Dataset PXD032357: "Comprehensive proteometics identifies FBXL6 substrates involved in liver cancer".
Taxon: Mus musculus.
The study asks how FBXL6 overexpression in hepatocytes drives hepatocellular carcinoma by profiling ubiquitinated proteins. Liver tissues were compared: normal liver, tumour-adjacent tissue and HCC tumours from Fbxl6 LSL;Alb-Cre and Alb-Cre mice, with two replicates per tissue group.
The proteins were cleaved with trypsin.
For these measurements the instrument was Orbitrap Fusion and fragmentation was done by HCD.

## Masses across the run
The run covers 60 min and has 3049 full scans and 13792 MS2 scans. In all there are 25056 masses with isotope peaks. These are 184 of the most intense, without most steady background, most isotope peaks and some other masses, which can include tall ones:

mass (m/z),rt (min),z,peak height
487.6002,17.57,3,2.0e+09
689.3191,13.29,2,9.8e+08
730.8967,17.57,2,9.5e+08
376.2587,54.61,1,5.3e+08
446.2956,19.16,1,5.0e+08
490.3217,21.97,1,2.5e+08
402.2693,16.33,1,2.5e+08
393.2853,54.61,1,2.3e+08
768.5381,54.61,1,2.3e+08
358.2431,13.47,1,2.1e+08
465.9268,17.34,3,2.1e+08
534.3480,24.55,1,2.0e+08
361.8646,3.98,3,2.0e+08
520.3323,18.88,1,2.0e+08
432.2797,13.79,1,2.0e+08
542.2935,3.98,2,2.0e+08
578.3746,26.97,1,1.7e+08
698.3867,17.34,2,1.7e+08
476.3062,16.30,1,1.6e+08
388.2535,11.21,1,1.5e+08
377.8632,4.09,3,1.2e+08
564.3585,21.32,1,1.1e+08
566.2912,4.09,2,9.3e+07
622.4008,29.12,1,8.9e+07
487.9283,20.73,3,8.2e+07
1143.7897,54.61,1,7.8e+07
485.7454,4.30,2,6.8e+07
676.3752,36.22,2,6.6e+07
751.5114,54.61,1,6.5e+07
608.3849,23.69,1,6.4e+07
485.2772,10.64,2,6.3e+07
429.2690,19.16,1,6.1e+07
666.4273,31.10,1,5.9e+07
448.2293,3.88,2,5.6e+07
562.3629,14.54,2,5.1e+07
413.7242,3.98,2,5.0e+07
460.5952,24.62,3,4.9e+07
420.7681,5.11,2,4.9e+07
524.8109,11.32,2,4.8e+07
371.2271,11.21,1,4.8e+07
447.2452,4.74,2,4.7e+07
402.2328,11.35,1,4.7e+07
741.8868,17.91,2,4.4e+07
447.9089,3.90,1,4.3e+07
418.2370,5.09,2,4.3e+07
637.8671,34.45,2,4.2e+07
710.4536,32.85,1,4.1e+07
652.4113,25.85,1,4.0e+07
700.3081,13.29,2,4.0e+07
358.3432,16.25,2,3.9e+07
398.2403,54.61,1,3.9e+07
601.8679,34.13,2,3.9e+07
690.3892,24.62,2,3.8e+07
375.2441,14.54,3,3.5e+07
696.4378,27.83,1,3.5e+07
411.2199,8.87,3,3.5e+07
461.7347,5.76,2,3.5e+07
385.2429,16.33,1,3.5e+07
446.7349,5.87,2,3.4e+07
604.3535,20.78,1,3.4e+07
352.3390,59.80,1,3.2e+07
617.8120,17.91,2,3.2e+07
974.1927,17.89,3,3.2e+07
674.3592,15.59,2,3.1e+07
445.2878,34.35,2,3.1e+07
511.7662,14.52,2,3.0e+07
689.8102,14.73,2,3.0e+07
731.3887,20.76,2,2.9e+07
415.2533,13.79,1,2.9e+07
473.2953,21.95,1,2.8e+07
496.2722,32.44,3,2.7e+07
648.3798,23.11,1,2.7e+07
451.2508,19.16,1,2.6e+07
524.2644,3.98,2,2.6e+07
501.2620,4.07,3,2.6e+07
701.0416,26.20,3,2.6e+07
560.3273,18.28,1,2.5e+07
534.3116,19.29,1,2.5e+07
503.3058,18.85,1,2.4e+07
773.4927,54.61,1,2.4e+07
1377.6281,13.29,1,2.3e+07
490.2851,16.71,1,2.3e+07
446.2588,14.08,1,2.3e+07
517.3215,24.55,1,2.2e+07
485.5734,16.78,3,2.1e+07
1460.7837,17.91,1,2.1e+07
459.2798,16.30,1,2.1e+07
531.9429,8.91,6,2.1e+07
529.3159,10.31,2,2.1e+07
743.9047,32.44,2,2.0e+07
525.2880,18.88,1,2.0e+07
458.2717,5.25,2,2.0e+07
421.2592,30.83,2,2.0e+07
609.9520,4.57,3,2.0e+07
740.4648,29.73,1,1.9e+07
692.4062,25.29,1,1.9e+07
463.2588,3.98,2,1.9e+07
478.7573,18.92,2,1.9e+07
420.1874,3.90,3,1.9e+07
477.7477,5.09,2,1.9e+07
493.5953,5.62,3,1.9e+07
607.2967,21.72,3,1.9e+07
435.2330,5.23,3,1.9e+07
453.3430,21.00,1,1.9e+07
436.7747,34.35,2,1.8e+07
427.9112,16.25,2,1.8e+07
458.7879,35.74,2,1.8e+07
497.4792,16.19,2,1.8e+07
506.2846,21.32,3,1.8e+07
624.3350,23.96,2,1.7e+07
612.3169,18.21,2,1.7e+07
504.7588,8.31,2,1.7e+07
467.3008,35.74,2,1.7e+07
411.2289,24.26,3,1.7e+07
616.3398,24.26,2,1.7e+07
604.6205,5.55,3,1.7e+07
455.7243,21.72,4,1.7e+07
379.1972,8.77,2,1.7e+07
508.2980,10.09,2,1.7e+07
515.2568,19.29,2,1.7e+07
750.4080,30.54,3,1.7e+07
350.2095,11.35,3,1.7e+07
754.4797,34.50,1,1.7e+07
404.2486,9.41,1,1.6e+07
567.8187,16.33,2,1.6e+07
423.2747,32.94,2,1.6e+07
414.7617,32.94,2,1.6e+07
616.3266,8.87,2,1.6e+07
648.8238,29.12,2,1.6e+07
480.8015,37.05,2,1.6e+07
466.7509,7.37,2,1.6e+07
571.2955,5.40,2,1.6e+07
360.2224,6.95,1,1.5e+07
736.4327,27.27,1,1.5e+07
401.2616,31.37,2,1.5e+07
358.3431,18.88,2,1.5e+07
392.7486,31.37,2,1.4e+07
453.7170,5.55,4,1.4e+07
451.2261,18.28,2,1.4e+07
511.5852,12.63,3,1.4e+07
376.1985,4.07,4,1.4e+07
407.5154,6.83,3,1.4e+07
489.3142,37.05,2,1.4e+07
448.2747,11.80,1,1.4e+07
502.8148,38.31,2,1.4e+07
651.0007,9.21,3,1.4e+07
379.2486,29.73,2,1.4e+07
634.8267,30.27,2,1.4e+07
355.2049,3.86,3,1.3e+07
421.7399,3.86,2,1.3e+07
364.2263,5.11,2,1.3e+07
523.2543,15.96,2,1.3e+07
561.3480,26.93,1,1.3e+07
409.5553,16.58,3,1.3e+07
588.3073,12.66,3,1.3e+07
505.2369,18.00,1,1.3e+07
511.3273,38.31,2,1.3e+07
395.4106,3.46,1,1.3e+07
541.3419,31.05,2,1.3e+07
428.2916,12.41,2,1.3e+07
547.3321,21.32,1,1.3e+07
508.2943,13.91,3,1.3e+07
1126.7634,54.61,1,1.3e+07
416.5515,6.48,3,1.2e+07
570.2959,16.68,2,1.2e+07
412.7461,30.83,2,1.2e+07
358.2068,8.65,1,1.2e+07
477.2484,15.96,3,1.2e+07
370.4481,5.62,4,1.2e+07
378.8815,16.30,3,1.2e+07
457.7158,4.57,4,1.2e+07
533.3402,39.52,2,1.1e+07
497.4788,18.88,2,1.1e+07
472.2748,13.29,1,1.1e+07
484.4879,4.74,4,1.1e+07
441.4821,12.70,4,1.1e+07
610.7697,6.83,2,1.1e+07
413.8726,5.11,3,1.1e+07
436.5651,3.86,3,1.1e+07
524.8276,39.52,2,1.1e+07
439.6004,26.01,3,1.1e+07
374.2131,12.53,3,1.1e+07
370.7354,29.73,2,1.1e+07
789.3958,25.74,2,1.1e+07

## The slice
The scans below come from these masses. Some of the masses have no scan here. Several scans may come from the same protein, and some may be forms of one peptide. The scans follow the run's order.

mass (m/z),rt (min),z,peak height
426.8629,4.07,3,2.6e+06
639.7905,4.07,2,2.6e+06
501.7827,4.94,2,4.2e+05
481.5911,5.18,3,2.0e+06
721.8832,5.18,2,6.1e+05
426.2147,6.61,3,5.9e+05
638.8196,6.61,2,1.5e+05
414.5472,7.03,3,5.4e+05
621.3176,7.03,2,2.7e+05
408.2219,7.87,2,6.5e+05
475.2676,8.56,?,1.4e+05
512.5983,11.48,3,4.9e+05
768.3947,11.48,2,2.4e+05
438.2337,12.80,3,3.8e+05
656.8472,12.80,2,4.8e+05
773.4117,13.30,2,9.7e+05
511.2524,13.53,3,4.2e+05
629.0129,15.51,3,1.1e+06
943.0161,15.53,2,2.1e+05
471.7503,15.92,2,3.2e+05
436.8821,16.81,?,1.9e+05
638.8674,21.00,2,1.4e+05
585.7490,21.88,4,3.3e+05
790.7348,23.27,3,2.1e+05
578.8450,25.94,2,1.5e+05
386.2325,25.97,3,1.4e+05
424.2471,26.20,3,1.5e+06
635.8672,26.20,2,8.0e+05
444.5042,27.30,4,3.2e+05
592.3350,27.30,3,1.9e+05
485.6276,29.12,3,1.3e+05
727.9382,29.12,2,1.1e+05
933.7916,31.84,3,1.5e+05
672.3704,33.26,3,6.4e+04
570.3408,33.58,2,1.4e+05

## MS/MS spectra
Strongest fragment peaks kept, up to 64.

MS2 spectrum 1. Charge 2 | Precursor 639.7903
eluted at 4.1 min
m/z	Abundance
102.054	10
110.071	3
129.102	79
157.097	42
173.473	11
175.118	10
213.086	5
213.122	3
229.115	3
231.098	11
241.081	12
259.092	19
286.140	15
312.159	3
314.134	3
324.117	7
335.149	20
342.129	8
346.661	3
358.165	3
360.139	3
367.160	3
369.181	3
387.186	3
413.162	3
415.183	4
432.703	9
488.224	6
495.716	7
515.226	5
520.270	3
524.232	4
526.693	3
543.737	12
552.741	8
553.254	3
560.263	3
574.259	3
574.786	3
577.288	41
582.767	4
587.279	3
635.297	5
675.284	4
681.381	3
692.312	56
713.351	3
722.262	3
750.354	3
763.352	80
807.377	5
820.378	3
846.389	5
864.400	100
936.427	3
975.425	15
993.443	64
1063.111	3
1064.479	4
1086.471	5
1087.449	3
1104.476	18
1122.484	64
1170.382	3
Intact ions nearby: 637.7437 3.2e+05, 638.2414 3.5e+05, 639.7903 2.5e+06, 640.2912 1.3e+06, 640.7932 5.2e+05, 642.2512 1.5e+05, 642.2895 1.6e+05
Top candidate: GVEETADK(gg)C(cam)R
Estimated confidence: 99%
Source protein: 17-beta-hydroxysteroid dehydrogenase 13 (Hsd17b13, Q8VCR2)
Annotation:
102.054,immonium E
129.102,a2
157.097,b2
175.118,y1
213.086,ET-H2O internal
231.098,ET internal
241.081,EE-H2O internal
259.092,EE internal
286.140,b3
335.149,y2
342.129,EET-H2O internal
360.139,EET internal
387.186,a4
415.183,b4
432.703,y6^2
488.224,y7-H2O^2
552.741,b9^2
560.263,y3-NH3
577.288,y3
675.284,y4-NH3
692.312,y4
763.352,y5
846.389,y6-H2O
864.400,y6
975.425,y7-H2O
993.443,y7
1122.484,y8

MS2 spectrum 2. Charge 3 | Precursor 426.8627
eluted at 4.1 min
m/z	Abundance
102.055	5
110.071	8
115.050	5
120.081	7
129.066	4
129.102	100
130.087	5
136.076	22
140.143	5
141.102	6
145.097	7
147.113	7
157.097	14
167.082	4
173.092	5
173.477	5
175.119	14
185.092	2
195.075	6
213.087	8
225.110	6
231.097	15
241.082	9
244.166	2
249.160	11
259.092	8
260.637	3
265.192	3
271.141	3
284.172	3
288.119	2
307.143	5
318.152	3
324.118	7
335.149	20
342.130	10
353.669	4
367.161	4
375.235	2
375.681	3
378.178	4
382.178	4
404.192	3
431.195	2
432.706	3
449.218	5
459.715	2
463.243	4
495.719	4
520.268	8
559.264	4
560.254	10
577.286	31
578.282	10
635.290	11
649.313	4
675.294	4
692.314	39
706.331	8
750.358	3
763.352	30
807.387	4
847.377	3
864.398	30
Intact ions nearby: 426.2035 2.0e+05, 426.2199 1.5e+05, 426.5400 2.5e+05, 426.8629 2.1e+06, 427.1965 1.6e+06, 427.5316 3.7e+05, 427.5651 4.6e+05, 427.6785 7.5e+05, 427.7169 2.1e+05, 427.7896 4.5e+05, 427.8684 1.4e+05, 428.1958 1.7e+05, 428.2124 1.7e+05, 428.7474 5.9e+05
The same neutral mass as scan 1, in a different charge state and at about the same time. Shared peaks include scan 1's b2, y1, y2, y3, y4, y5, y6 and y6^2.
Top candidate: GVEETADK(gg)C(cam)R
Estimated confidence: 99%
Source protein: 17-beta-hydroxysteroid dehydrogenase 13 (Hsd17b13, Q8VCR2)
Annotation:
102.055,immonium E
129.102,a2
145.097,TA-CO internal
157.097,b2
173.092,TA internal
175.119,y1
213.087,ET-H2O internal
231.097,ET internal
241.082,EE-H2O internal
259.092,EE internal
288.119,TAD internal
335.149,y2
382.178,y5^2
432.706,y6^2
577.286,y3
675.294,y4-NH3
692.314,y4
763.352,y5
847.377,y6-NH3
864.398,y6

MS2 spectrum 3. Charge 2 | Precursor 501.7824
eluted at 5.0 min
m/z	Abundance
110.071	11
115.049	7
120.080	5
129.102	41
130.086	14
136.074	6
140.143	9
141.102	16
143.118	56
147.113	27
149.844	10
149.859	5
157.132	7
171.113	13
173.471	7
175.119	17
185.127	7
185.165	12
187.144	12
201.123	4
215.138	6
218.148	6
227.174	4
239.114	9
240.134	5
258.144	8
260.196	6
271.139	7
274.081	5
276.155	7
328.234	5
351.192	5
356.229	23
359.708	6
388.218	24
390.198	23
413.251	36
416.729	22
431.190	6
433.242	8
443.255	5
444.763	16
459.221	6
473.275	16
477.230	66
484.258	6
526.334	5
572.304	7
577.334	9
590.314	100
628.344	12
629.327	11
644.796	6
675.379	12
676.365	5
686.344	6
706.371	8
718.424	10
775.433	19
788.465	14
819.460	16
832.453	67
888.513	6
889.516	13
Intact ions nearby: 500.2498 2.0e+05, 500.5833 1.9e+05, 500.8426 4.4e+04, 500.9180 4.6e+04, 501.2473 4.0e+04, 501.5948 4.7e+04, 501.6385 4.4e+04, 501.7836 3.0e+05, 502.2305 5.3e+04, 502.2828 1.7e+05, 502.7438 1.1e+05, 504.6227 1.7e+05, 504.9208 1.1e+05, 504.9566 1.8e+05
Top candidate: GLK(gg)LSGGEK
Estimated confidence: 99%
Source protein: ATP-binding cassette sub-family B member 6 (Abcb6, Q9DC29) (or a close relative)
Annotation:
115.049,GG internal
129.102,y1-H2O
130.086,y1-NH3
143.118,a2
147.113,y1
171.113,b2
201.123,LS internal
258.144,y2-H2O
276.155,y2
328.234,LK(gg)-CO internal
356.229,LK(gg) internal
390.198,y4
413.251,b3
416.729,y7^2
459.221,y5-H2O
473.275,y8^2
477.230,y5
526.334,b4
572.304,y6-H2O
590.314,y6
832.453,y7

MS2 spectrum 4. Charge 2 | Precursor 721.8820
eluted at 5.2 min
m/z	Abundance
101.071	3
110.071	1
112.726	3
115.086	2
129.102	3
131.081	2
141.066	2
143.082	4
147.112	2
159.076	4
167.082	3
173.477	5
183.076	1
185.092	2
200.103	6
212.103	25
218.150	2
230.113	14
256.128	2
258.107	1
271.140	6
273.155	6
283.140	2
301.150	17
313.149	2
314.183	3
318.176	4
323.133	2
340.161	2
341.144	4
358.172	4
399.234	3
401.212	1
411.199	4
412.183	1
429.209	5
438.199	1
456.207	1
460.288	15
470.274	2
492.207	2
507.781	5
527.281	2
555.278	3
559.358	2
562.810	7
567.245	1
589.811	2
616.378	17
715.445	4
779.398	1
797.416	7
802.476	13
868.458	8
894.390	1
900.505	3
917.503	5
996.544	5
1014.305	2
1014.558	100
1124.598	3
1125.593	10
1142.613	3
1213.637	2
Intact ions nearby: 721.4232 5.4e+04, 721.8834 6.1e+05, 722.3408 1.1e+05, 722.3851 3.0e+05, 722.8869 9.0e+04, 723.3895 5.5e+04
Top candidate: ASAAQPDSVGVK(gg)AK
Estimated confidence: 99%
Source protein: E3 ubiquitin/ISG15 ligase TRIM25 (Trim25, Q61510)
Annotation:
101.071,immonium Q
115.086,AA-CO internal
129.102,y1-H2O
131.081,a2
141.066,b2-H2O
143.082,AA internal
147.112,y1
159.076,b2
200.103,AQ internal
212.103,b3-H2O
218.150,y2
230.113,b3
271.140,AAQ internal
273.155,a4
283.140,b4-H2O
301.150,b4
314.183,K(gg)A internal
341.144,QPD internal
358.172,SAAQ internal
399.234,GVK(gg) internal
401.212,a5
411.199,b5-H2O
412.183,b5-NH3
429.209,b5
456.207,PDSVG internal
460.288,y3
470.274,GVK(gg)A internal
507.781,y9^2
555.278,PDSVGV internal
559.358,y4
562.810,y10-H2O^2
616.378,y5
715.445,y6
802.476,y7
917.503,y8
996.544,y9-H2O
1014.558,y9
1124.598,y10-H2O
1125.593,y10-NH3
1142.613,y10

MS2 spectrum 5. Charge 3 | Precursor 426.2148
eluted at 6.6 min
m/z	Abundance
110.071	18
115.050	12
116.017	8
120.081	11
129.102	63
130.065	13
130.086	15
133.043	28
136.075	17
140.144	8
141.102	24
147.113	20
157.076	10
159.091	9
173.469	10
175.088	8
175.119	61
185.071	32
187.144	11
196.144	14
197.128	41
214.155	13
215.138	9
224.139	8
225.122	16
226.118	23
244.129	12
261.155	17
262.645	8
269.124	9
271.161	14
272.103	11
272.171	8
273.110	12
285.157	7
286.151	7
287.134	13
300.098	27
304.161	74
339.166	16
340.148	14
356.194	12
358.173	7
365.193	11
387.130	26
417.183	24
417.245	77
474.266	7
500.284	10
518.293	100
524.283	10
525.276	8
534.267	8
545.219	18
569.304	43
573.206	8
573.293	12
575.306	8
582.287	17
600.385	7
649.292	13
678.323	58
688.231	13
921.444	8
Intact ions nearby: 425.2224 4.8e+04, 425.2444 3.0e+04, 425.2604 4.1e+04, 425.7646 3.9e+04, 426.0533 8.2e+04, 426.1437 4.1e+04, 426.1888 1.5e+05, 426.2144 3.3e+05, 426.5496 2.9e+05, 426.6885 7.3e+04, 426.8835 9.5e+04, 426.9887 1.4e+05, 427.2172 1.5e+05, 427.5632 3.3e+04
Top candidate: QLDK(gg)C(cam)TIER
Estimated confidence: 99%
Source protein: MORC family CW-type zinc finger protein 3 (Morc3, F7BJB9)
Annotation:
133.043,immonium C(cam)
175.119,y1
214.155,a2
224.139,b2-H2O
225.122,b2-NH3
286.151,y2-H2O
287.134,y2-NH3
304.161,y2
339.166,b3-H2O
340.148,b3-NH3
417.245,y3
500.284,y4-H2O
518.293,y4
582.287,b4-NH3
678.323,y5

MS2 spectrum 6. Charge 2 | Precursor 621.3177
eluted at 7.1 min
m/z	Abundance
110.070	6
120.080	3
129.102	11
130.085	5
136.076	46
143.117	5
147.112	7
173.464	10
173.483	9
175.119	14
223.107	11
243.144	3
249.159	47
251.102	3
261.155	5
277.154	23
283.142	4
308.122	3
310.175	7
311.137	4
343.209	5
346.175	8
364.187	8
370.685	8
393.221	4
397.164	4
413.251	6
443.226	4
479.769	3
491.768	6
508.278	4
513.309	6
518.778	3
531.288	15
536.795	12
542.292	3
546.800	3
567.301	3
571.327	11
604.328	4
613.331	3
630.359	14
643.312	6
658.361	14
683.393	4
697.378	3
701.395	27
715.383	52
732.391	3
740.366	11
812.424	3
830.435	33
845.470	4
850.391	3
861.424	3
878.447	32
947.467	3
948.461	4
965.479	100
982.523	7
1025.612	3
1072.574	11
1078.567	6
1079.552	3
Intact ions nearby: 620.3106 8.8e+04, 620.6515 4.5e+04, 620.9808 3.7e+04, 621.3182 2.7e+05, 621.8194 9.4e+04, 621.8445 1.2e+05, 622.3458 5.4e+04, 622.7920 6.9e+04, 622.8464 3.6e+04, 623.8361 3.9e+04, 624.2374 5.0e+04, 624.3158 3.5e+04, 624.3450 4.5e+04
Top candidate: YLSYGSGPK(gg)R
Estimated confidence: 99%
Source protein: Ubiquitin carboxyl-terminal hydrolase 25 (Usp25, P57080)
Annotation:
136.076,immonium Y
175.119,y1
223.107,SY-CO internal
249.159,a2
251.102,SY internal
277.154,b2
308.122,SYG internal
346.175,b3-H2O
364.187,b3
571.327,y4
658.361,y5
697.378,y6-H2O
715.383,y6
861.424,y7-NH3
878.447,y7
947.467,y8-H2O
948.461,y8-NH3
965.479,y8
1078.567,y9

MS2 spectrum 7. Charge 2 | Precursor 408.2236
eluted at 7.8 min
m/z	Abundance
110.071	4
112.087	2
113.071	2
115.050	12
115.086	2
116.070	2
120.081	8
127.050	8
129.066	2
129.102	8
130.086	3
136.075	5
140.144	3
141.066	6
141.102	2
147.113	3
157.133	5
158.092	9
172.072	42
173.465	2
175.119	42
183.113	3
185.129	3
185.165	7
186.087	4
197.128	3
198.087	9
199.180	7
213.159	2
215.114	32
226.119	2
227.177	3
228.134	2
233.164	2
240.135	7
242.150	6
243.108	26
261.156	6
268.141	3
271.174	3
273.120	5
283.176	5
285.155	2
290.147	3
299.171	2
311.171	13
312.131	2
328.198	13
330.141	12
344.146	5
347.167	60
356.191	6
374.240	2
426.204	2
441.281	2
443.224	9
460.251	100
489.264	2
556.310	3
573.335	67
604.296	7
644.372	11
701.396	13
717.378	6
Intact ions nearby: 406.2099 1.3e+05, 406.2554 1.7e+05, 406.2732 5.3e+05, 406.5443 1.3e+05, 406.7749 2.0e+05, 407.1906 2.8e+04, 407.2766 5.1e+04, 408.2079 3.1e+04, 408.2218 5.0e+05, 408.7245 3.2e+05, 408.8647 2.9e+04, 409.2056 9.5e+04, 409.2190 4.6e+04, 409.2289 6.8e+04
Top candidate: GGGALLGDR
Estimated confidence: 99%
Source protein: Complement C1r-A subcomponent (C1ra, Q8CG16) (or a close relative)
Annotation:
112.087,immonium R-NH3
115.050,b2
129.066,GA internal
157.133,AL-CO internal
158.092,y1-NH3
172.072,b3
175.119,y1
185.129,AL internal
186.087,GGA internal
199.180,LL-CO internal
215.114,a4
227.177,LL internal
242.150,GAL internal
243.108,b4
273.120,y2-NH3
290.147,y2
299.171,GGAL internal
328.198,a5
330.141,y3-NH3
347.167,y3
356.191,b5
443.224,y4-NH3
460.251,y4
556.310,y5-NH3
573.335,y5
644.372,y6
701.396,y7

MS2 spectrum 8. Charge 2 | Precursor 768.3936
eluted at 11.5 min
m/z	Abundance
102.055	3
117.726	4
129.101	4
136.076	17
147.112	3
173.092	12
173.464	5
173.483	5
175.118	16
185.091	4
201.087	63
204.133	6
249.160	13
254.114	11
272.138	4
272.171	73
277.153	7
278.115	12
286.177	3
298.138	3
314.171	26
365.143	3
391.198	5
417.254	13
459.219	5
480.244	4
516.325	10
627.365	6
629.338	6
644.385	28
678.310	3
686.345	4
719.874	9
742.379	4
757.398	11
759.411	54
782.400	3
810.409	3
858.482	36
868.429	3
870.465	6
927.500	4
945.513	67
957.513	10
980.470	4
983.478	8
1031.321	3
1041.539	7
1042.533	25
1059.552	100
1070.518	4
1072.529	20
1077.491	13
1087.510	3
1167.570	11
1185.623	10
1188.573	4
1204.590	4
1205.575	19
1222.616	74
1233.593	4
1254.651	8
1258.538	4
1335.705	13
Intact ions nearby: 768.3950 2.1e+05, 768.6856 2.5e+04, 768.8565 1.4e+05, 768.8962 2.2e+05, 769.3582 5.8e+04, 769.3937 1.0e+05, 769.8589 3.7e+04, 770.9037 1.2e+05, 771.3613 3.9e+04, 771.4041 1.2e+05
Top candidate: AEIYNSVDQVK(gg)R
Estimated confidence: 99%
Source protein: 17-beta-hydroxysteroid dehydrogenase 13 (Hsd17b13, Q8VCR2)
Annotation:
102.055,immonium E
136.076,immonium Y
173.092,a2
175.118,y1
201.087,b2
249.160,IY-CO internal
277.153,IY internal
278.115,YN internal
286.177,a3
314.171,b3
365.143,YNS internal
391.198,IYN internal
417.254,y2
459.219,b4-H2O
516.325,y3
644.385,y4
678.310,b6
742.379,y5-NH3
759.411,y5
858.482,y6
927.500,y7-H2O
945.513,y7
1041.539,y8-H2O
1042.533,y8-NH3
1059.552,y8
1222.616,y9
1335.705,y10

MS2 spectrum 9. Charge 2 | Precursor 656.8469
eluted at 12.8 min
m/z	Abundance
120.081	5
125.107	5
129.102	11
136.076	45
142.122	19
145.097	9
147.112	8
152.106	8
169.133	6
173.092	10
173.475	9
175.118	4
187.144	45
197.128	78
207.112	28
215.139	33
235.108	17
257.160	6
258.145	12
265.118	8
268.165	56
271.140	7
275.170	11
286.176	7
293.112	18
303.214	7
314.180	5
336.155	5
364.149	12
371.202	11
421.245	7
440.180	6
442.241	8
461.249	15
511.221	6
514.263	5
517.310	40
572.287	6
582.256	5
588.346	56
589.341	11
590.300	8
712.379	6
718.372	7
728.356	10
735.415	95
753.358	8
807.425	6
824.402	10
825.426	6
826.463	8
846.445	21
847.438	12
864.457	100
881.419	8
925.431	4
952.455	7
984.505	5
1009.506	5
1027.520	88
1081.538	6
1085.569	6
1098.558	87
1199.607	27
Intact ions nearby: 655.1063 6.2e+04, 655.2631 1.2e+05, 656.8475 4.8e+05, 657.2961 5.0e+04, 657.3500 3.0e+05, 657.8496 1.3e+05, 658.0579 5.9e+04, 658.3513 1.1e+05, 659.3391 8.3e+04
Top candidate: LTAYEFAK(gg)QK
Estimated confidence: 99%
Source protein: 17-beta-hydroxysteroid dehydrogenase 13 (Hsd17b13, Q8VCR2)
Annotation:
120.081,immonium F
129.102,y1-H2O
136.076,immonium Y
145.097,TA-CO internal
147.112,y1
173.092,TA internal
187.144,a2
197.128,b2-H2O
207.112,AY-CO internal
215.139,b2
235.108,AY internal
257.160,y2-H2O
258.145,y2-NH3
265.118,YE-CO internal
268.165,b3-H2O
275.170,y2
286.176,b3
293.112,YE internal
314.180,AK(gg) internal
336.155,TAY internal
364.149,AYE internal
371.202,K(gg)Q internal
440.180,YEF internal
442.241,AK(gg)Q internal
461.249,FAK(gg) internal
511.221,AYEF internal
514.263,y7^2
517.310,y3
588.346,y4
735.415,y5
846.445,y6-H2O
847.438,y6-NH3
864.457,y6
1009.506,y7-H2O
1027.520,y7
1081.538,y8-NH3
1098.558,y8
1199.607,y9

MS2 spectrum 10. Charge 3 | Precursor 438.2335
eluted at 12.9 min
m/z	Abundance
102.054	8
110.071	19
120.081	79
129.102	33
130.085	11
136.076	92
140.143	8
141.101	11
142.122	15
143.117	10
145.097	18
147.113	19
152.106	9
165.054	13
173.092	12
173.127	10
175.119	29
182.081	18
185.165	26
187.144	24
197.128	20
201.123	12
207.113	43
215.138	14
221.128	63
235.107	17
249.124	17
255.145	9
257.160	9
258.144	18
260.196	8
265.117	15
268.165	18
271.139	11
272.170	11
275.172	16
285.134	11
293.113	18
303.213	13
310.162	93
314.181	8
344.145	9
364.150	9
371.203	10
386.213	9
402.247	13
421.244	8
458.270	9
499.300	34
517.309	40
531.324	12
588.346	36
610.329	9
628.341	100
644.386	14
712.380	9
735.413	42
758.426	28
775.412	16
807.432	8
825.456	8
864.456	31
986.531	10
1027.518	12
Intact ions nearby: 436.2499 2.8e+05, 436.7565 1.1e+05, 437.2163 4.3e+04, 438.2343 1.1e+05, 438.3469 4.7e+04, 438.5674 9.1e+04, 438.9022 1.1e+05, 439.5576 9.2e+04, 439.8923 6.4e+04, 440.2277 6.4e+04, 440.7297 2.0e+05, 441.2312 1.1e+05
The same neutral mass as scan 9, at another charge and at about the same time. Recurring here: that scan's b2, y1, y2, y3, y4, y5, y6 and y7.
Top candidate: LTAYEFAK(gg)QK
Estimated confidence: 99%
Source protein: 17-beta-hydroxysteroid dehydrogenase 13 (Hsd17b13, Q8VCR2)
Annotation:
102.054,immonium E
120.081,immonium F
129.102,y1-H2O
130.085,y1-NH3
136.076,immonium Y
147.113,y1
187.144,a2
197.128,b2-H2O
215.138,b2
257.160,y2-H2O
258.144,y2-NH3
268.165,b3-H2O
275.172,y2
364.150,AYE internal
517.309,y3
588.346,y4
735.413,y5
864.456,y6
1027.518,y7
Probably mixed in: TFEINPR (2+), giving y1 175.119, b2 249.124, y2 272.170, y3 386.213, y4 499.300, y5 628.341, y6 775.412

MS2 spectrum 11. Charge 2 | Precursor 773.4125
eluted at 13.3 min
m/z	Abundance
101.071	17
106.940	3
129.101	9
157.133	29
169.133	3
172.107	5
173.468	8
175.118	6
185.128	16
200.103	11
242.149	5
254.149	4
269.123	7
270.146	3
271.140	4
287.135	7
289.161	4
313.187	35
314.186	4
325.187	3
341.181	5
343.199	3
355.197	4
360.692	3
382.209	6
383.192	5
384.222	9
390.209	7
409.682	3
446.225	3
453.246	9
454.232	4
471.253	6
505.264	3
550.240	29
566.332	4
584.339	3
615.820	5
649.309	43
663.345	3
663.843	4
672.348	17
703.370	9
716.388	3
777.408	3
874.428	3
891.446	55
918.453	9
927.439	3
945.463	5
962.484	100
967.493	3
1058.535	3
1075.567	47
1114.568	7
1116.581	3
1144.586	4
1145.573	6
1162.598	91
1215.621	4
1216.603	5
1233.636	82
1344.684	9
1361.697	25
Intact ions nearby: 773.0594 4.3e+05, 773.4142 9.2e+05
Top candidate: AIQASLAK(gg)VC(cam)TNR
Estimated confidence: 99%
Source protein: ATP-binding cassette sub-family B member 6 (Abcb6, Q9DC29)
Annotation:
101.071,immonium Q
157.133,a2
172.107,QA-CO internal
175.118,y1
185.128,b2
200.103,QA internal
242.149,IQ internal
269.123,QAS-H2O internal
287.135,QAS internal
289.161,y2
313.187,b3
343.199,ASLA internal
384.222,b4
390.209,y3
446.225,y6^2
453.246,b5-H2O
454.232,b5-NH3
471.253,b5
550.240,y4
566.332,b6-H2O
584.339,b6
649.309,y5
672.348,y11-H2O^2
891.446,y6
945.463,y7-NH3
962.484,y7
1058.535,y8-NH3
1075.567,y8
1144.586,y9-H2O
1145.573,y9-NH3
1162.598,y9
1215.621,y10-H2O
1216.603,y10-NH3
1233.636,y10
1361.697,y11

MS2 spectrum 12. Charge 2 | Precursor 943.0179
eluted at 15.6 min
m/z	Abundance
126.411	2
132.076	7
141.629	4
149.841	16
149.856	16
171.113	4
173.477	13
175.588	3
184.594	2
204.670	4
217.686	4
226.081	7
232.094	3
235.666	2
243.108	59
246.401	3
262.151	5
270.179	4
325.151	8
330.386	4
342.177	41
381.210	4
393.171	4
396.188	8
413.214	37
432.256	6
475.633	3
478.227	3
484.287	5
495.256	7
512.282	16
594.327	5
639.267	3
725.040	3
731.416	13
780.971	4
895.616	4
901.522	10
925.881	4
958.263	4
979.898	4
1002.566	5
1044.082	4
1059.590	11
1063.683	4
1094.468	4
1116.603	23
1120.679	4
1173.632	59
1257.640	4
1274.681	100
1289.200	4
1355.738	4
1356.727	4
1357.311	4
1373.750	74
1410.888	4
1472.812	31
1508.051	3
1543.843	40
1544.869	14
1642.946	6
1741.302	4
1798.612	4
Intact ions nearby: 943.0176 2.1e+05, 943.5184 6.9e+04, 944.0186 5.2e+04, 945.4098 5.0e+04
Top candidate: NQVAVVTGGGTGIGK(gg)AVSR
Estimated confidence: 99%
Source protein: Peroxisomal trans-2-enoyl-CoA reductase (Pecr, Q99MZ7)
Annotation:
171.113,VA internal
226.081,b2-NH3
243.108,b2
262.151,y2
270.179,VAV internal
325.151,b3-NH3
342.177,b3
396.188,b4-NH3
413.214,b4
432.256,y4
484.287,a5
495.256,b5-NH3
512.282,b5
594.327,b6-NH3
731.416,y6
901.522,y8
1002.566,y9
1059.590,y10
1116.603,y11
1173.632,y12
1274.681,y13
1355.738,y14-H2O
1356.727,y14-NH3
1373.750,y14
1472.812,y15
1543.843,y16

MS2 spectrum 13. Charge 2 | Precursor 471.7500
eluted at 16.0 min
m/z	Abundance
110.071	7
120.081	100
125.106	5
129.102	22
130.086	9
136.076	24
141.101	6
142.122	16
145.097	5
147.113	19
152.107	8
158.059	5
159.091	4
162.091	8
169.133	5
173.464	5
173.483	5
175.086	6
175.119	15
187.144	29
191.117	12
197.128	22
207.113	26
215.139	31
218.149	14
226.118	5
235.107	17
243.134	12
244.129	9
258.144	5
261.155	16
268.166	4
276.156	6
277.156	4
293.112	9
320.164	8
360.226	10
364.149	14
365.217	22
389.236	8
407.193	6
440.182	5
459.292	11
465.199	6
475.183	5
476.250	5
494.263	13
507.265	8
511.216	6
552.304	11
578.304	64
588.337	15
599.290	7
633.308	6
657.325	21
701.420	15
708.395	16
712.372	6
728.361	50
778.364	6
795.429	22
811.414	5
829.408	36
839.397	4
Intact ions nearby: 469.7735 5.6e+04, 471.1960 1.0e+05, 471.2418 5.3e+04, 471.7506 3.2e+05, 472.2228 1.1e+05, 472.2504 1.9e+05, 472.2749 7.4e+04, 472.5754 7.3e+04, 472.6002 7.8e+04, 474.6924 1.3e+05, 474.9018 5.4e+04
Against scan 10, the neutral mass is about 370.19 Da lighter. Recurring here: that scan's b2 and y1. Moved by the same mass: scan 10's y4 to 218.149 (y2 here), y5 to 365.217 (y3 here), y6 to 494.263 (y4 here), y7 to 657.325 (y5 here).
Top candidate: LTAYEFAK
Estimated confidence: 99%
Source protein: 17-beta-hydroxysteroid dehydrogenase 13 (Hsd17b13, Q8VCR2) (or a close relative)
Annotation:
120.081,immonium F
129.102,y1-H2O
130.086,y1-NH3
136.076,immonium Y
147.113,y1
187.144,a2
197.128,b2-H2O
207.113,AY-CO internal
215.139,b2
218.149,y2
235.107,AY internal
268.166,b3-H2O
293.112,YE internal
320.164,y5-H2O^2
364.149,AYE internal
365.217,y3
440.182,YEF internal
465.199,TAYE internal
476.250,y4-H2O
494.263,y4
511.216,AYEF internal
657.325,y5
728.361,y6
829.408,y7

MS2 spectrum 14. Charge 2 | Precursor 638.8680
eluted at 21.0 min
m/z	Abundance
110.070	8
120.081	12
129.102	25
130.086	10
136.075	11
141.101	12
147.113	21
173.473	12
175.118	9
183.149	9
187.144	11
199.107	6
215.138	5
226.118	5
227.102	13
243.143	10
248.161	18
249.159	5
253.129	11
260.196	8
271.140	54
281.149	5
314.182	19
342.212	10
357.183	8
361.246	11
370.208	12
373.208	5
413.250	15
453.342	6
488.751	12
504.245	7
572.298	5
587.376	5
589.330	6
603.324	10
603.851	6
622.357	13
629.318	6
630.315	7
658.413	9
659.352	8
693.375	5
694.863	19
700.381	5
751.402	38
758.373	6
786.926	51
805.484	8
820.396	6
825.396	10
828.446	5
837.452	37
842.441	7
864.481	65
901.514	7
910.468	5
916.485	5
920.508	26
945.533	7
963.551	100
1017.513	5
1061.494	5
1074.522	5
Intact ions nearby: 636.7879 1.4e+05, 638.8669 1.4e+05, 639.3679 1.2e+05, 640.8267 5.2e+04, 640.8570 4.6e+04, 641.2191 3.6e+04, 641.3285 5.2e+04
Top candidate: AK(gg)VLENFLTK
Estimated confidence: 99%
Source protein: E3 ubiquitin/ISG15 ligase TRIM25 (Trim25, Q61510)
Annotation:
120.081,immonium F
129.102,y1-H2O
130.086,y1-NH3
147.113,y1
248.161,y2
314.182,b2
361.246,y3
413.250,b3
504.245,LENF internal
622.357,y5
751.402,y6
864.481,y7
916.485,b7
945.533,y8-H2O
963.551,y8

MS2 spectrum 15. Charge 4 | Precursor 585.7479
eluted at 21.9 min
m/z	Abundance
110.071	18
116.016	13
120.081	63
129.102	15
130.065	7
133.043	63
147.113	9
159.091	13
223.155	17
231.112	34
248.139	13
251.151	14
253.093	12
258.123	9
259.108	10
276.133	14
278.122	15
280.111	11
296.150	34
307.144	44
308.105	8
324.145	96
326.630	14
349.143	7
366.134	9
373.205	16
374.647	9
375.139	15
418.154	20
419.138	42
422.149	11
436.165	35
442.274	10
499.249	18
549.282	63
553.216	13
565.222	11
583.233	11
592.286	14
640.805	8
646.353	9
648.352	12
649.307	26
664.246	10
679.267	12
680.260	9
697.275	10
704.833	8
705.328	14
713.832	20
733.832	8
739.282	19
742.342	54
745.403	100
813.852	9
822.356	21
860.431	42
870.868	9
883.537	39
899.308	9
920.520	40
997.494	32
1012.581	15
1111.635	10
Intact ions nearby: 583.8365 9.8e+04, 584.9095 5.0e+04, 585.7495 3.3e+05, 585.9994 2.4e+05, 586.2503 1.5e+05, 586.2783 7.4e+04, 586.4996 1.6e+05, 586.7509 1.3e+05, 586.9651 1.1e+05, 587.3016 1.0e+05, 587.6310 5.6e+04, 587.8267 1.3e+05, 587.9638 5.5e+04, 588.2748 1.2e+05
Top candidate: QFC(cam)FNC(cam)GENWHDPVK(gg)C(cam)K
Estimated confidence: 99%
Source protein: E3 ubiquitin-protein ligase ARIH1 (Arih1, Q9Z1K5)
Annotation:
110.071,immonium H
120.081,immonium F
129.102,y1-H2O
133.043,immonium C(cam)
147.113,y1
159.091,immonium W
248.139,a2
253.093,HD internal
258.123,b2-H2O
259.108,b2-NH3
276.133,b2
280.111,FC(cam)-CO internal
296.150,WH-CO internal
307.144,y2
308.105,FC(cam) internal
324.145,WH internal
373.205,y5^2
418.154,b3-H2O
419.138,b3-NH3
422.149,C(cam)FN internal
436.165,b3
499.249,y7^2
549.282,y3
553.216,NWHD internal
565.222,b4-H2O
583.233,b4
592.286,y8^2
648.352,y4
649.307,y9^2
679.267,b5-H2O
697.275,b5
713.832,y10^2
733.832,y11-NH3^2
742.342,y11^2
745.403,y5
813.852,y12-NH3^2
822.356,y12^2
860.431,y6
870.868,y13-NH3^2
997.494,y7

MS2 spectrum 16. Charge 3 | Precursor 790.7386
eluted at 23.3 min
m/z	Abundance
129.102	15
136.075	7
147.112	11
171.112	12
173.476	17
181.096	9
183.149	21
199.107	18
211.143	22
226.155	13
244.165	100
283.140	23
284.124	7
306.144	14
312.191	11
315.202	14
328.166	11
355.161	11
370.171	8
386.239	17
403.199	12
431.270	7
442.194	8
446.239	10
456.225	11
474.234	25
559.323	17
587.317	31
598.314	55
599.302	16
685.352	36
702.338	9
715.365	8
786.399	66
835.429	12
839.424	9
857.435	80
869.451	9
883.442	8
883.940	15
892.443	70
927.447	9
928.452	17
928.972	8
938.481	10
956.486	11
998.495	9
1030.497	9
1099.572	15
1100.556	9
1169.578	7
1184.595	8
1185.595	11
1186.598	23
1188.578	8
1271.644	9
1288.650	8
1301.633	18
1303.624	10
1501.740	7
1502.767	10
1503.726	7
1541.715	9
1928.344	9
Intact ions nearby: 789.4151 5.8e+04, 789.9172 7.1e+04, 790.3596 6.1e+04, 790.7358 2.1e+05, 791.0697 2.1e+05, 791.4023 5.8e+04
Top candidate: LPTFGAPGQSLDSK(gg)ATSPDAAPK
Estimated confidence: 99%
Source protein: E3 ubiquitin/ISG15 ligase TRIM25 (Trim25, Q61510)
Annotation:
129.102,y1-H2O
147.112,y1
171.112,PT-CO internal
181.096,PT-H2O internal
183.149,a2
199.107,PT internal
211.143,b2
226.155,y2-H2O
244.165,y2
283.140,PGQ internal
284.124,PDA internal
306.144,TFG internal
312.191,b3
315.202,y3
355.161,PDAA internal
370.171,PGQS internal
386.239,y4
403.199,PTFG internal
474.234,PTFGA internal
559.323,a6
587.317,b6
598.314,y6
685.352,y7
786.399,y8
839.424,y9-H2O
857.435,y9
869.451,b9
883.442,y17-H2O^2
883.940,y17-H2O^2 isotope
892.443,y17^2
956.486,b10
1099.572,y10
1169.578,y11-NH3
1184.595,b12
1185.595,precursor^2
1186.598,y11
1301.633,y12
1501.740,y14

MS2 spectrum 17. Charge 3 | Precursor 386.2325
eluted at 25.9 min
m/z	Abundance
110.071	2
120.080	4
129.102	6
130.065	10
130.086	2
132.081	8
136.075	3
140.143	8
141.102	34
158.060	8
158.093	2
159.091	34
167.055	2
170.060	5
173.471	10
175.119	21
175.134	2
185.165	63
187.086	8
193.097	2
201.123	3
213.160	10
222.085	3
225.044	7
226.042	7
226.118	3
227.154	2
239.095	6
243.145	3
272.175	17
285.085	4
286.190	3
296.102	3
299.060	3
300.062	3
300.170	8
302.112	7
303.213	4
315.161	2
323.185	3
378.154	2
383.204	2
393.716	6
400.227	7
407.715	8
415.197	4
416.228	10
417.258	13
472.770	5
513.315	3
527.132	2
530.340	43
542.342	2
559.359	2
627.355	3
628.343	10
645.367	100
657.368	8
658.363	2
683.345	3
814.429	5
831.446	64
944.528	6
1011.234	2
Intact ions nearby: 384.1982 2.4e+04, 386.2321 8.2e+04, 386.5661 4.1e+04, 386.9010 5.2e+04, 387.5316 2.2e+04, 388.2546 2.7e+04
Top candidate: LVLWDINKR
Estimated confidence: 99%
Source protein: 17-beta-hydroxysteroid dehydrogenase 13 (Hsd17b13, Q8VCR2)
Annotation:
158.093,y1-NH3
159.091,immonium W
175.119,y1
185.165,a2
213.160,b2
243.145,NK internal
272.175,LW-CO internal
286.190,y2-NH3
300.170,LW internal
302.112,WD internal
303.213,y2
323.185,y5^2
400.227,y3-NH3
407.715,y6-NH3^2
415.197,LWD internal
416.228,y6^2
417.258,y3
472.770,y7^2
513.315,y4-NH3
530.340,y4
627.355,b5
628.343,y5-NH3
645.367,y5
814.429,y6-NH3
831.446,y6
944.528,y7

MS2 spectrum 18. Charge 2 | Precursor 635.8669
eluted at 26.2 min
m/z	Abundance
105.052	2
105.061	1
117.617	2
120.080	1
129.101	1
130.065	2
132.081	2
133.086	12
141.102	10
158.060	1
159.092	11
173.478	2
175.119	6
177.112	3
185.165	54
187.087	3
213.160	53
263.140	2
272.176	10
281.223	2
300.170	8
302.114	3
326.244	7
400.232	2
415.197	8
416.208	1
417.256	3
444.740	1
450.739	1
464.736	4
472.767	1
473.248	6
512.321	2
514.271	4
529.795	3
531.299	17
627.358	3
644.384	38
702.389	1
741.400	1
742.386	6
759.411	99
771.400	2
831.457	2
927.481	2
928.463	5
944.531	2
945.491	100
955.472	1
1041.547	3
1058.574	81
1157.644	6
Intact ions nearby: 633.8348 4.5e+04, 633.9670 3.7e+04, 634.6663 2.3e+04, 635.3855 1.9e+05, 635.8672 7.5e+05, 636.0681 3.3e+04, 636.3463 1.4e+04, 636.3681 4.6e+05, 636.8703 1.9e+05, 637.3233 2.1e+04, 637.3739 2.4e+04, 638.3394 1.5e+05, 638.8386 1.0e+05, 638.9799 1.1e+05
Compared with scan 17, this peptide measures about 114.04 Da heavier. Shared peaks include scan 17's b2 and y1. Shifted by that mass: that scan's y2 to 417.256, y3 to 531.299, y4 to 644.384, y5 to 759.411, y6 to 945.491.
Top candidate: LVLWDINK(gg)R
Estimated confidence: 99%
Source protein: 17-beta-hydroxysteroid dehydrogenase 13 (Hsd17b13, Q8VCR2)
Annotation:
159.092,immonium W
175.119,y1
185.165,a2
213.160,b2
272.176,LW-CO internal
300.170,LW internal
302.114,WD internal
326.244,b3
400.232,y2-NH3
415.197,LWD internal
417.256,y2
464.736,y6-NH3^2
473.248,y6^2
512.321,b4
514.271,y3-NH3
529.795,y7^2
531.299,y3
644.384,y4
741.400,y5-H2O
742.386,y5-NH3
759.411,y5
927.481,y6-H2O
928.463,y6-NH3
945.491,y6
1041.547,y7-NH3
1058.574,y7
1157.644,y8

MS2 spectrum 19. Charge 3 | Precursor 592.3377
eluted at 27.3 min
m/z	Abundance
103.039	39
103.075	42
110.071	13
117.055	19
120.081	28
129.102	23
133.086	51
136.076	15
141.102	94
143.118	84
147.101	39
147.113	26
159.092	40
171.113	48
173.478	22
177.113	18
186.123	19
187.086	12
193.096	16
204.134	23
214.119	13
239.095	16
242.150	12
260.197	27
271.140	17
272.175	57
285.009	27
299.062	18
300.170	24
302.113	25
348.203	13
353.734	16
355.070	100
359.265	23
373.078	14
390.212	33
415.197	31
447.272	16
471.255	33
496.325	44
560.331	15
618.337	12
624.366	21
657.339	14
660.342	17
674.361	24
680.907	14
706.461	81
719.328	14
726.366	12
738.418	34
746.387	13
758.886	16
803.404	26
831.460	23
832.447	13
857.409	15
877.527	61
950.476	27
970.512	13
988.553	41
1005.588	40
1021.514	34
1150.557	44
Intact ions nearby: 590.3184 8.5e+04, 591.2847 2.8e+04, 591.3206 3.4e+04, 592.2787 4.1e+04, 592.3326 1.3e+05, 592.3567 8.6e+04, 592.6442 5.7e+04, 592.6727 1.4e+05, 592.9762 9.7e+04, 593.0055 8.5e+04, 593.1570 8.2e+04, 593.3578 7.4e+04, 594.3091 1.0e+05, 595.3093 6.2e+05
Top candidate: IWDLK(gg)QGNPIHVLK
Estimated confidence: 99%
Source protein: Angio-associated migratory cell protein (Aamp, J3QN89)
Annotation:
110.071,immonium H
129.102,y1-H2O
147.113,y1
159.092,immonium W
260.197,y2
272.175,a2
300.170,b2
348.203,PIH internal
353.734,y6^2
359.265,y3
415.197,b3
447.272,PIHV internal
471.255,DLK(gg) internal
496.325,y4
624.366,y10^2
657.339,WDLK(gg) internal
680.907,y11^2
706.461,y6
738.418,y12^2
831.460,y13^2
877.527,y8
988.553,y9-NH3
1005.588,y9

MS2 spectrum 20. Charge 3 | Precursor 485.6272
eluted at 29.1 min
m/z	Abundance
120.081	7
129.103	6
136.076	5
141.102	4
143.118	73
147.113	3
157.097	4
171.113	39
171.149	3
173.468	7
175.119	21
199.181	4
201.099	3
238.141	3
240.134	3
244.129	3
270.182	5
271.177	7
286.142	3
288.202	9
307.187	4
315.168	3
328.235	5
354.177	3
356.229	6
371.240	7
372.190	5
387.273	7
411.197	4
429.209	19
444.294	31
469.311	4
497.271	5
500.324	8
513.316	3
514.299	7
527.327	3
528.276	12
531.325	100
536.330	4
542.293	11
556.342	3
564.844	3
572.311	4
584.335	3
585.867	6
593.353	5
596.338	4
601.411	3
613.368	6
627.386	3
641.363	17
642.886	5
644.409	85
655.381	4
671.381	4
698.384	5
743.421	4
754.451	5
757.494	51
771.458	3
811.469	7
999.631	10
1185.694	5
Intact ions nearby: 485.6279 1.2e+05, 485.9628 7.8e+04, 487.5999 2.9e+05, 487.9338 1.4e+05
Top candidate: AVVGEK(gg)ILSGVIR
Estimated confidence: 99%
Source protein: Syntaxin-binding protein 2 (Stxbp2, Q64324)
Annotation:
129.103,VG-CO internal
143.118,a2
157.097,VG internal
171.113,b2
175.119,y1
244.129,SGV internal
270.182,b3
271.177,y2-NH3
286.142,VGE internal
288.202,y2
328.235,K(gg)I-CO internal
354.177,EK(gg)-H2O internal
356.229,K(gg)I internal
372.190,EK(gg) internal
387.273,y3
411.197,GEK(gg)-H2O internal
429.209,GEK(gg) internal
444.294,y4
469.311,K(gg)IL internal
500.324,y8^2
513.316,y5-H2O
514.299,y5-NH3
528.276,VGEK(gg) internal
531.325,y5
542.293,GEK(gg)I internal
556.342,K(gg)ILS internal
564.844,y9^2
584.335,b11^2
593.353,y10^2
627.386,y6-NH3
642.886,y11^2
644.409,y6
698.384,b6
757.494,y7
811.469,b7
999.631,y8
1185.694,y10

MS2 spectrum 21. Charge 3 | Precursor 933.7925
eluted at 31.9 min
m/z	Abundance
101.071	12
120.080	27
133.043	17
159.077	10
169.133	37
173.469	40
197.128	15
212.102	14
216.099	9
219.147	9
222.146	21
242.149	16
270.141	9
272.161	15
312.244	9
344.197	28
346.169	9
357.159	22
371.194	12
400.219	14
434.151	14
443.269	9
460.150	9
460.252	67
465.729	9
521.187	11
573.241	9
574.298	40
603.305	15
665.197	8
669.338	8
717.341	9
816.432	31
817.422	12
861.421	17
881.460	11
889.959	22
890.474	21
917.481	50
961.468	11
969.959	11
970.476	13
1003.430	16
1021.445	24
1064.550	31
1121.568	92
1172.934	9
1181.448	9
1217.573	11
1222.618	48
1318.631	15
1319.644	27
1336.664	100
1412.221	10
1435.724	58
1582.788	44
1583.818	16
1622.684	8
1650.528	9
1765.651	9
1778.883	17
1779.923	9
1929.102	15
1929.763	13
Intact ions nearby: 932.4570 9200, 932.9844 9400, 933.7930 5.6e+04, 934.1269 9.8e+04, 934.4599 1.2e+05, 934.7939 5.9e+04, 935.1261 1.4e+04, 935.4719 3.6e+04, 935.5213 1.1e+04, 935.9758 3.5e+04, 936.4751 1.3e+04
Top candidate: TGIQTSC(cam)LC(cam)PVFVNTGFTK(gg)NPSTR
Estimated confidence: 99%
Source protein: 17-beta-hydroxysteroid dehydrogenase 13 (Hsd17b13, Q8VCR2)
Annotation:
101.071,immonium Q
120.080,immonium F
133.043,immonium C(cam)
159.077,b2
169.133,PV-CO internal
197.128,PV internal
212.102,NP internal
216.099,NT internal
242.149,IQ internal
272.161,b3
344.197,PVF internal
346.169,y3-NH3
357.159,C(cam)PV internal
400.219,b4
434.151,C(cam)LC(cam) internal
443.269,PVFV internal
460.252,y4
521.187,SC(cam)LC(cam) internal
574.298,y5
603.305,y10-NH3^2
816.432,y6
861.421,b8
881.460,y15-NH3^2
889.959,y15^2
917.481,y7
961.468,y16-NH3^2
1003.430,b9-H2O
1021.445,b9
1064.550,y8
1121.568,y9
1217.573,b11
1222.618,y10
1318.631,y11-H2O
1319.644,y11-NH3
1336.664,y11
1435.724,y12
1582.788,y13

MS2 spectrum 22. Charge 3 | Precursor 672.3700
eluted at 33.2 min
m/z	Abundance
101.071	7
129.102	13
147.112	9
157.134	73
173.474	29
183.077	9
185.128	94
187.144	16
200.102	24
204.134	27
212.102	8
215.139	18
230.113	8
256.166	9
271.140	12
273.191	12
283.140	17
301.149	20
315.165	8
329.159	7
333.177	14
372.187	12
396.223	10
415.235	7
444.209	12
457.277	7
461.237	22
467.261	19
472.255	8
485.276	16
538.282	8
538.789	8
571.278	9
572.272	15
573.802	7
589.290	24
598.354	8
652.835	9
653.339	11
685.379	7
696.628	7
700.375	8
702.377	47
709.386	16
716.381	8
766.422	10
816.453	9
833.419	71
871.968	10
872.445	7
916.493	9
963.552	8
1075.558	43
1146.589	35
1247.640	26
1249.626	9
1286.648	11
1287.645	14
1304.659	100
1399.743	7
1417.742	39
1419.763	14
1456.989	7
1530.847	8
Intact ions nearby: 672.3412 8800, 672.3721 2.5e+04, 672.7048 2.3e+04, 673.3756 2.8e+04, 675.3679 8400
Top candidate: IAAQTLLGTAK(gg)MLQQEGK
Estimated confidence: 99%
Source protein: Pyrroline-5-carboxylate reductase 3 (Pycr3, Q9DCC4)
Annotation:
101.071,immonium Q
129.102,y1-H2O
147.112,y1
157.134,a2
185.128,b2
187.144,TL-CO internal
200.102,AQ internal
204.134,y2
212.102,QT-H2O internal
215.139,TL internal
230.113,QT internal
256.166,b3
271.140,AAQ internal
283.140,AQT-H2O internal
301.149,AQT internal
315.165,y3-H2O
333.177,y3
372.187,AAQT internal
444.209,y4-NH3
457.277,a5
461.237,y4
467.261,b5-H2O
472.255,GTAK(gg) internal
485.276,b5
538.282,y8^2
571.278,y5-H2O
572.272,y5-NH3
573.802,y9^2
589.290,y5
598.354,b6
652.835,y11^2
653.339,y11^2 isotope
700.375,y12-H2O^2
702.377,y6
709.386,y12^2
816.453,y14^2
833.419,y7
871.968,y15-NH3^2
1075.558,y8
1146.589,y9
1247.640,y10
1286.648,y11-H2O
1287.645,y11-NH3
1304.659,y11
1399.743,y12-H2O
1417.742,y12
1530.847,y13

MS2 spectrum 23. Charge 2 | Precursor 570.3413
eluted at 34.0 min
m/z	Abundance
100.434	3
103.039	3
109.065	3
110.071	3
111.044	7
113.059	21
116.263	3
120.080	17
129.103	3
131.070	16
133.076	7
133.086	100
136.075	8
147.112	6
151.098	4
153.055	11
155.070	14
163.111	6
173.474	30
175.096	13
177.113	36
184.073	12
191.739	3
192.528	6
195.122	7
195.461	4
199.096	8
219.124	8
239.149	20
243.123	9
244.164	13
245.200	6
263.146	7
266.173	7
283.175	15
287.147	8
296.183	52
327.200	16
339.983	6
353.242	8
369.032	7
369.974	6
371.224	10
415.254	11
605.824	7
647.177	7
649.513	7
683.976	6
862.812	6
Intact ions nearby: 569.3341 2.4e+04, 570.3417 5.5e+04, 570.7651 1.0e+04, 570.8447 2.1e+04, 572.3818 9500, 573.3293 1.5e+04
Top candidate: no reliable match

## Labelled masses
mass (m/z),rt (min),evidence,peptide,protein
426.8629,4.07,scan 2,GVEETADK(gg)C(cam)R,Hsd17b13
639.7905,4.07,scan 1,GVEETADK(gg)C(cam)R,Hsd17b13
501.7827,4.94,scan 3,GLK(gg)LSGGEK,Abcb6 (or a close relative)
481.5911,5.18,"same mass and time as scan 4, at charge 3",ASAAQPDSVGVK(gg)AK,Trim25
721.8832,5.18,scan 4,ASAAQPDSVGVK(gg)AK,Trim25
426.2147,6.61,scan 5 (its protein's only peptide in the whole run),QLDK(gg)C(cam)TIER,Morc3 (rests on one peptide)
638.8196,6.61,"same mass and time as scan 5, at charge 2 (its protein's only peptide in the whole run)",QLDK(gg)C(cam)TIER,Morc3 (rests on one peptide)
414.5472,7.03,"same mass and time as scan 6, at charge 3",YLSYGSGPK(gg)R,Usp25
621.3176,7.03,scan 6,YLSYGSGPK(gg)R,Usp25
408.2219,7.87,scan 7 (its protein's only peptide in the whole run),GGGALLGDR,C1ra (or a close relative) (rests on one peptide)
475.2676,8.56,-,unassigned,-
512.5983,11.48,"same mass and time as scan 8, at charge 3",AEIYNSVDQVK(gg)R,Hsd17b13
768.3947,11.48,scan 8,AEIYNSVDQVK(gg)R,Hsd17b13
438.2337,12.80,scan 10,LTAYEFAK(gg)QK,Hsd17b13
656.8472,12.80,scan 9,LTAYEFAK(gg)QK,Hsd17b13
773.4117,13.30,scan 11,AIQASLAK(gg)VC(cam)TNR,Abcb6
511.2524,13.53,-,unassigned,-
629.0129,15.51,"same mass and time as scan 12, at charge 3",NQVAVVTGGGTGIGK(gg)AVSR,Pecr
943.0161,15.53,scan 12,NQVAVVTGGGTGIGK(gg)AVSR,Pecr
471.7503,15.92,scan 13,LTAYEFAK,Hsd17b13 (or a close relative)
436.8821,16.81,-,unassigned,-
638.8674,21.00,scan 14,AK(gg)VLENFLTK,Trim25
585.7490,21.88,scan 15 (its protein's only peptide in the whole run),QFC(cam)FNC(cam)GENWHDPVK(gg)C(cam)K,Arih1 (rests on one peptide)
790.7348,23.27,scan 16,LPTFGAPGQSLDSK(gg)ATSPDAAPK,Trim25
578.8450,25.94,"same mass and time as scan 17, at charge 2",LVLWDINKR,Hsd17b13
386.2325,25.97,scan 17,LVLWDINKR,Hsd17b13
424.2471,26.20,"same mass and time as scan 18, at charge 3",LVLWDINK(gg)R,Hsd17b13
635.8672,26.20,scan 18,LVLWDINK(gg)R,Hsd17b13
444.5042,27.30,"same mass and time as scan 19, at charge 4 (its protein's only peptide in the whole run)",IWDLK(gg)QGNPIHVLK,Aamp (rests on one peptide)
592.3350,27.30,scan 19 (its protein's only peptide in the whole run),IWDLK(gg)QGNPIHVLK,Aamp (rests on one peptide)
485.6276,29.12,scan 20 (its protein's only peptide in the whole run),AVVGEK(gg)ILSGVIR,Stxbp2 (rests on one peptide)
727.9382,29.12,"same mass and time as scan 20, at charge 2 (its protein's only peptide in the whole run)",AVVGEK(gg)ILSGVIR,Stxbp2 (rests on one peptide)
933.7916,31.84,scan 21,TGIQTSC(cam)LC(cam)PVFVNTGFTK(gg)NPSTR,Hsd17b13
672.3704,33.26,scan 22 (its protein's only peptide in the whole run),IAAQTLLGTAK(gg)MLQQEGK,Pycr3 (rests on one peptide)
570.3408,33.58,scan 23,unassigned,-

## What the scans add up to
- Scans 1, 2, 8, 9, 10, 13, 17, 18 and 21: 6 peptides of 17-beta-hydroxysteroid dehydrogenase 13 (Hsd17b13, Q8VCR2). These scans cover residues 51-60, 63-81, 98-109 and 209-232 of its 304 residues. 1 of the peptides could also come from a close relative.
- Scans 3 and 11: 2 peptides of ATP-binding cassette sub-family B member 6 (Abcb6, Q9DC29). These scans cover residues 724-732 and 764-776 of its 842 residues. 1 of the peptides could also come from a close relative.
- Scans 4, 14 and 16: 3 peptides of E3 ubiquitin/ISG15 ligase TRIM25 (Trim25, Q61510). These scans cover residues 408-452 of its 634 residues.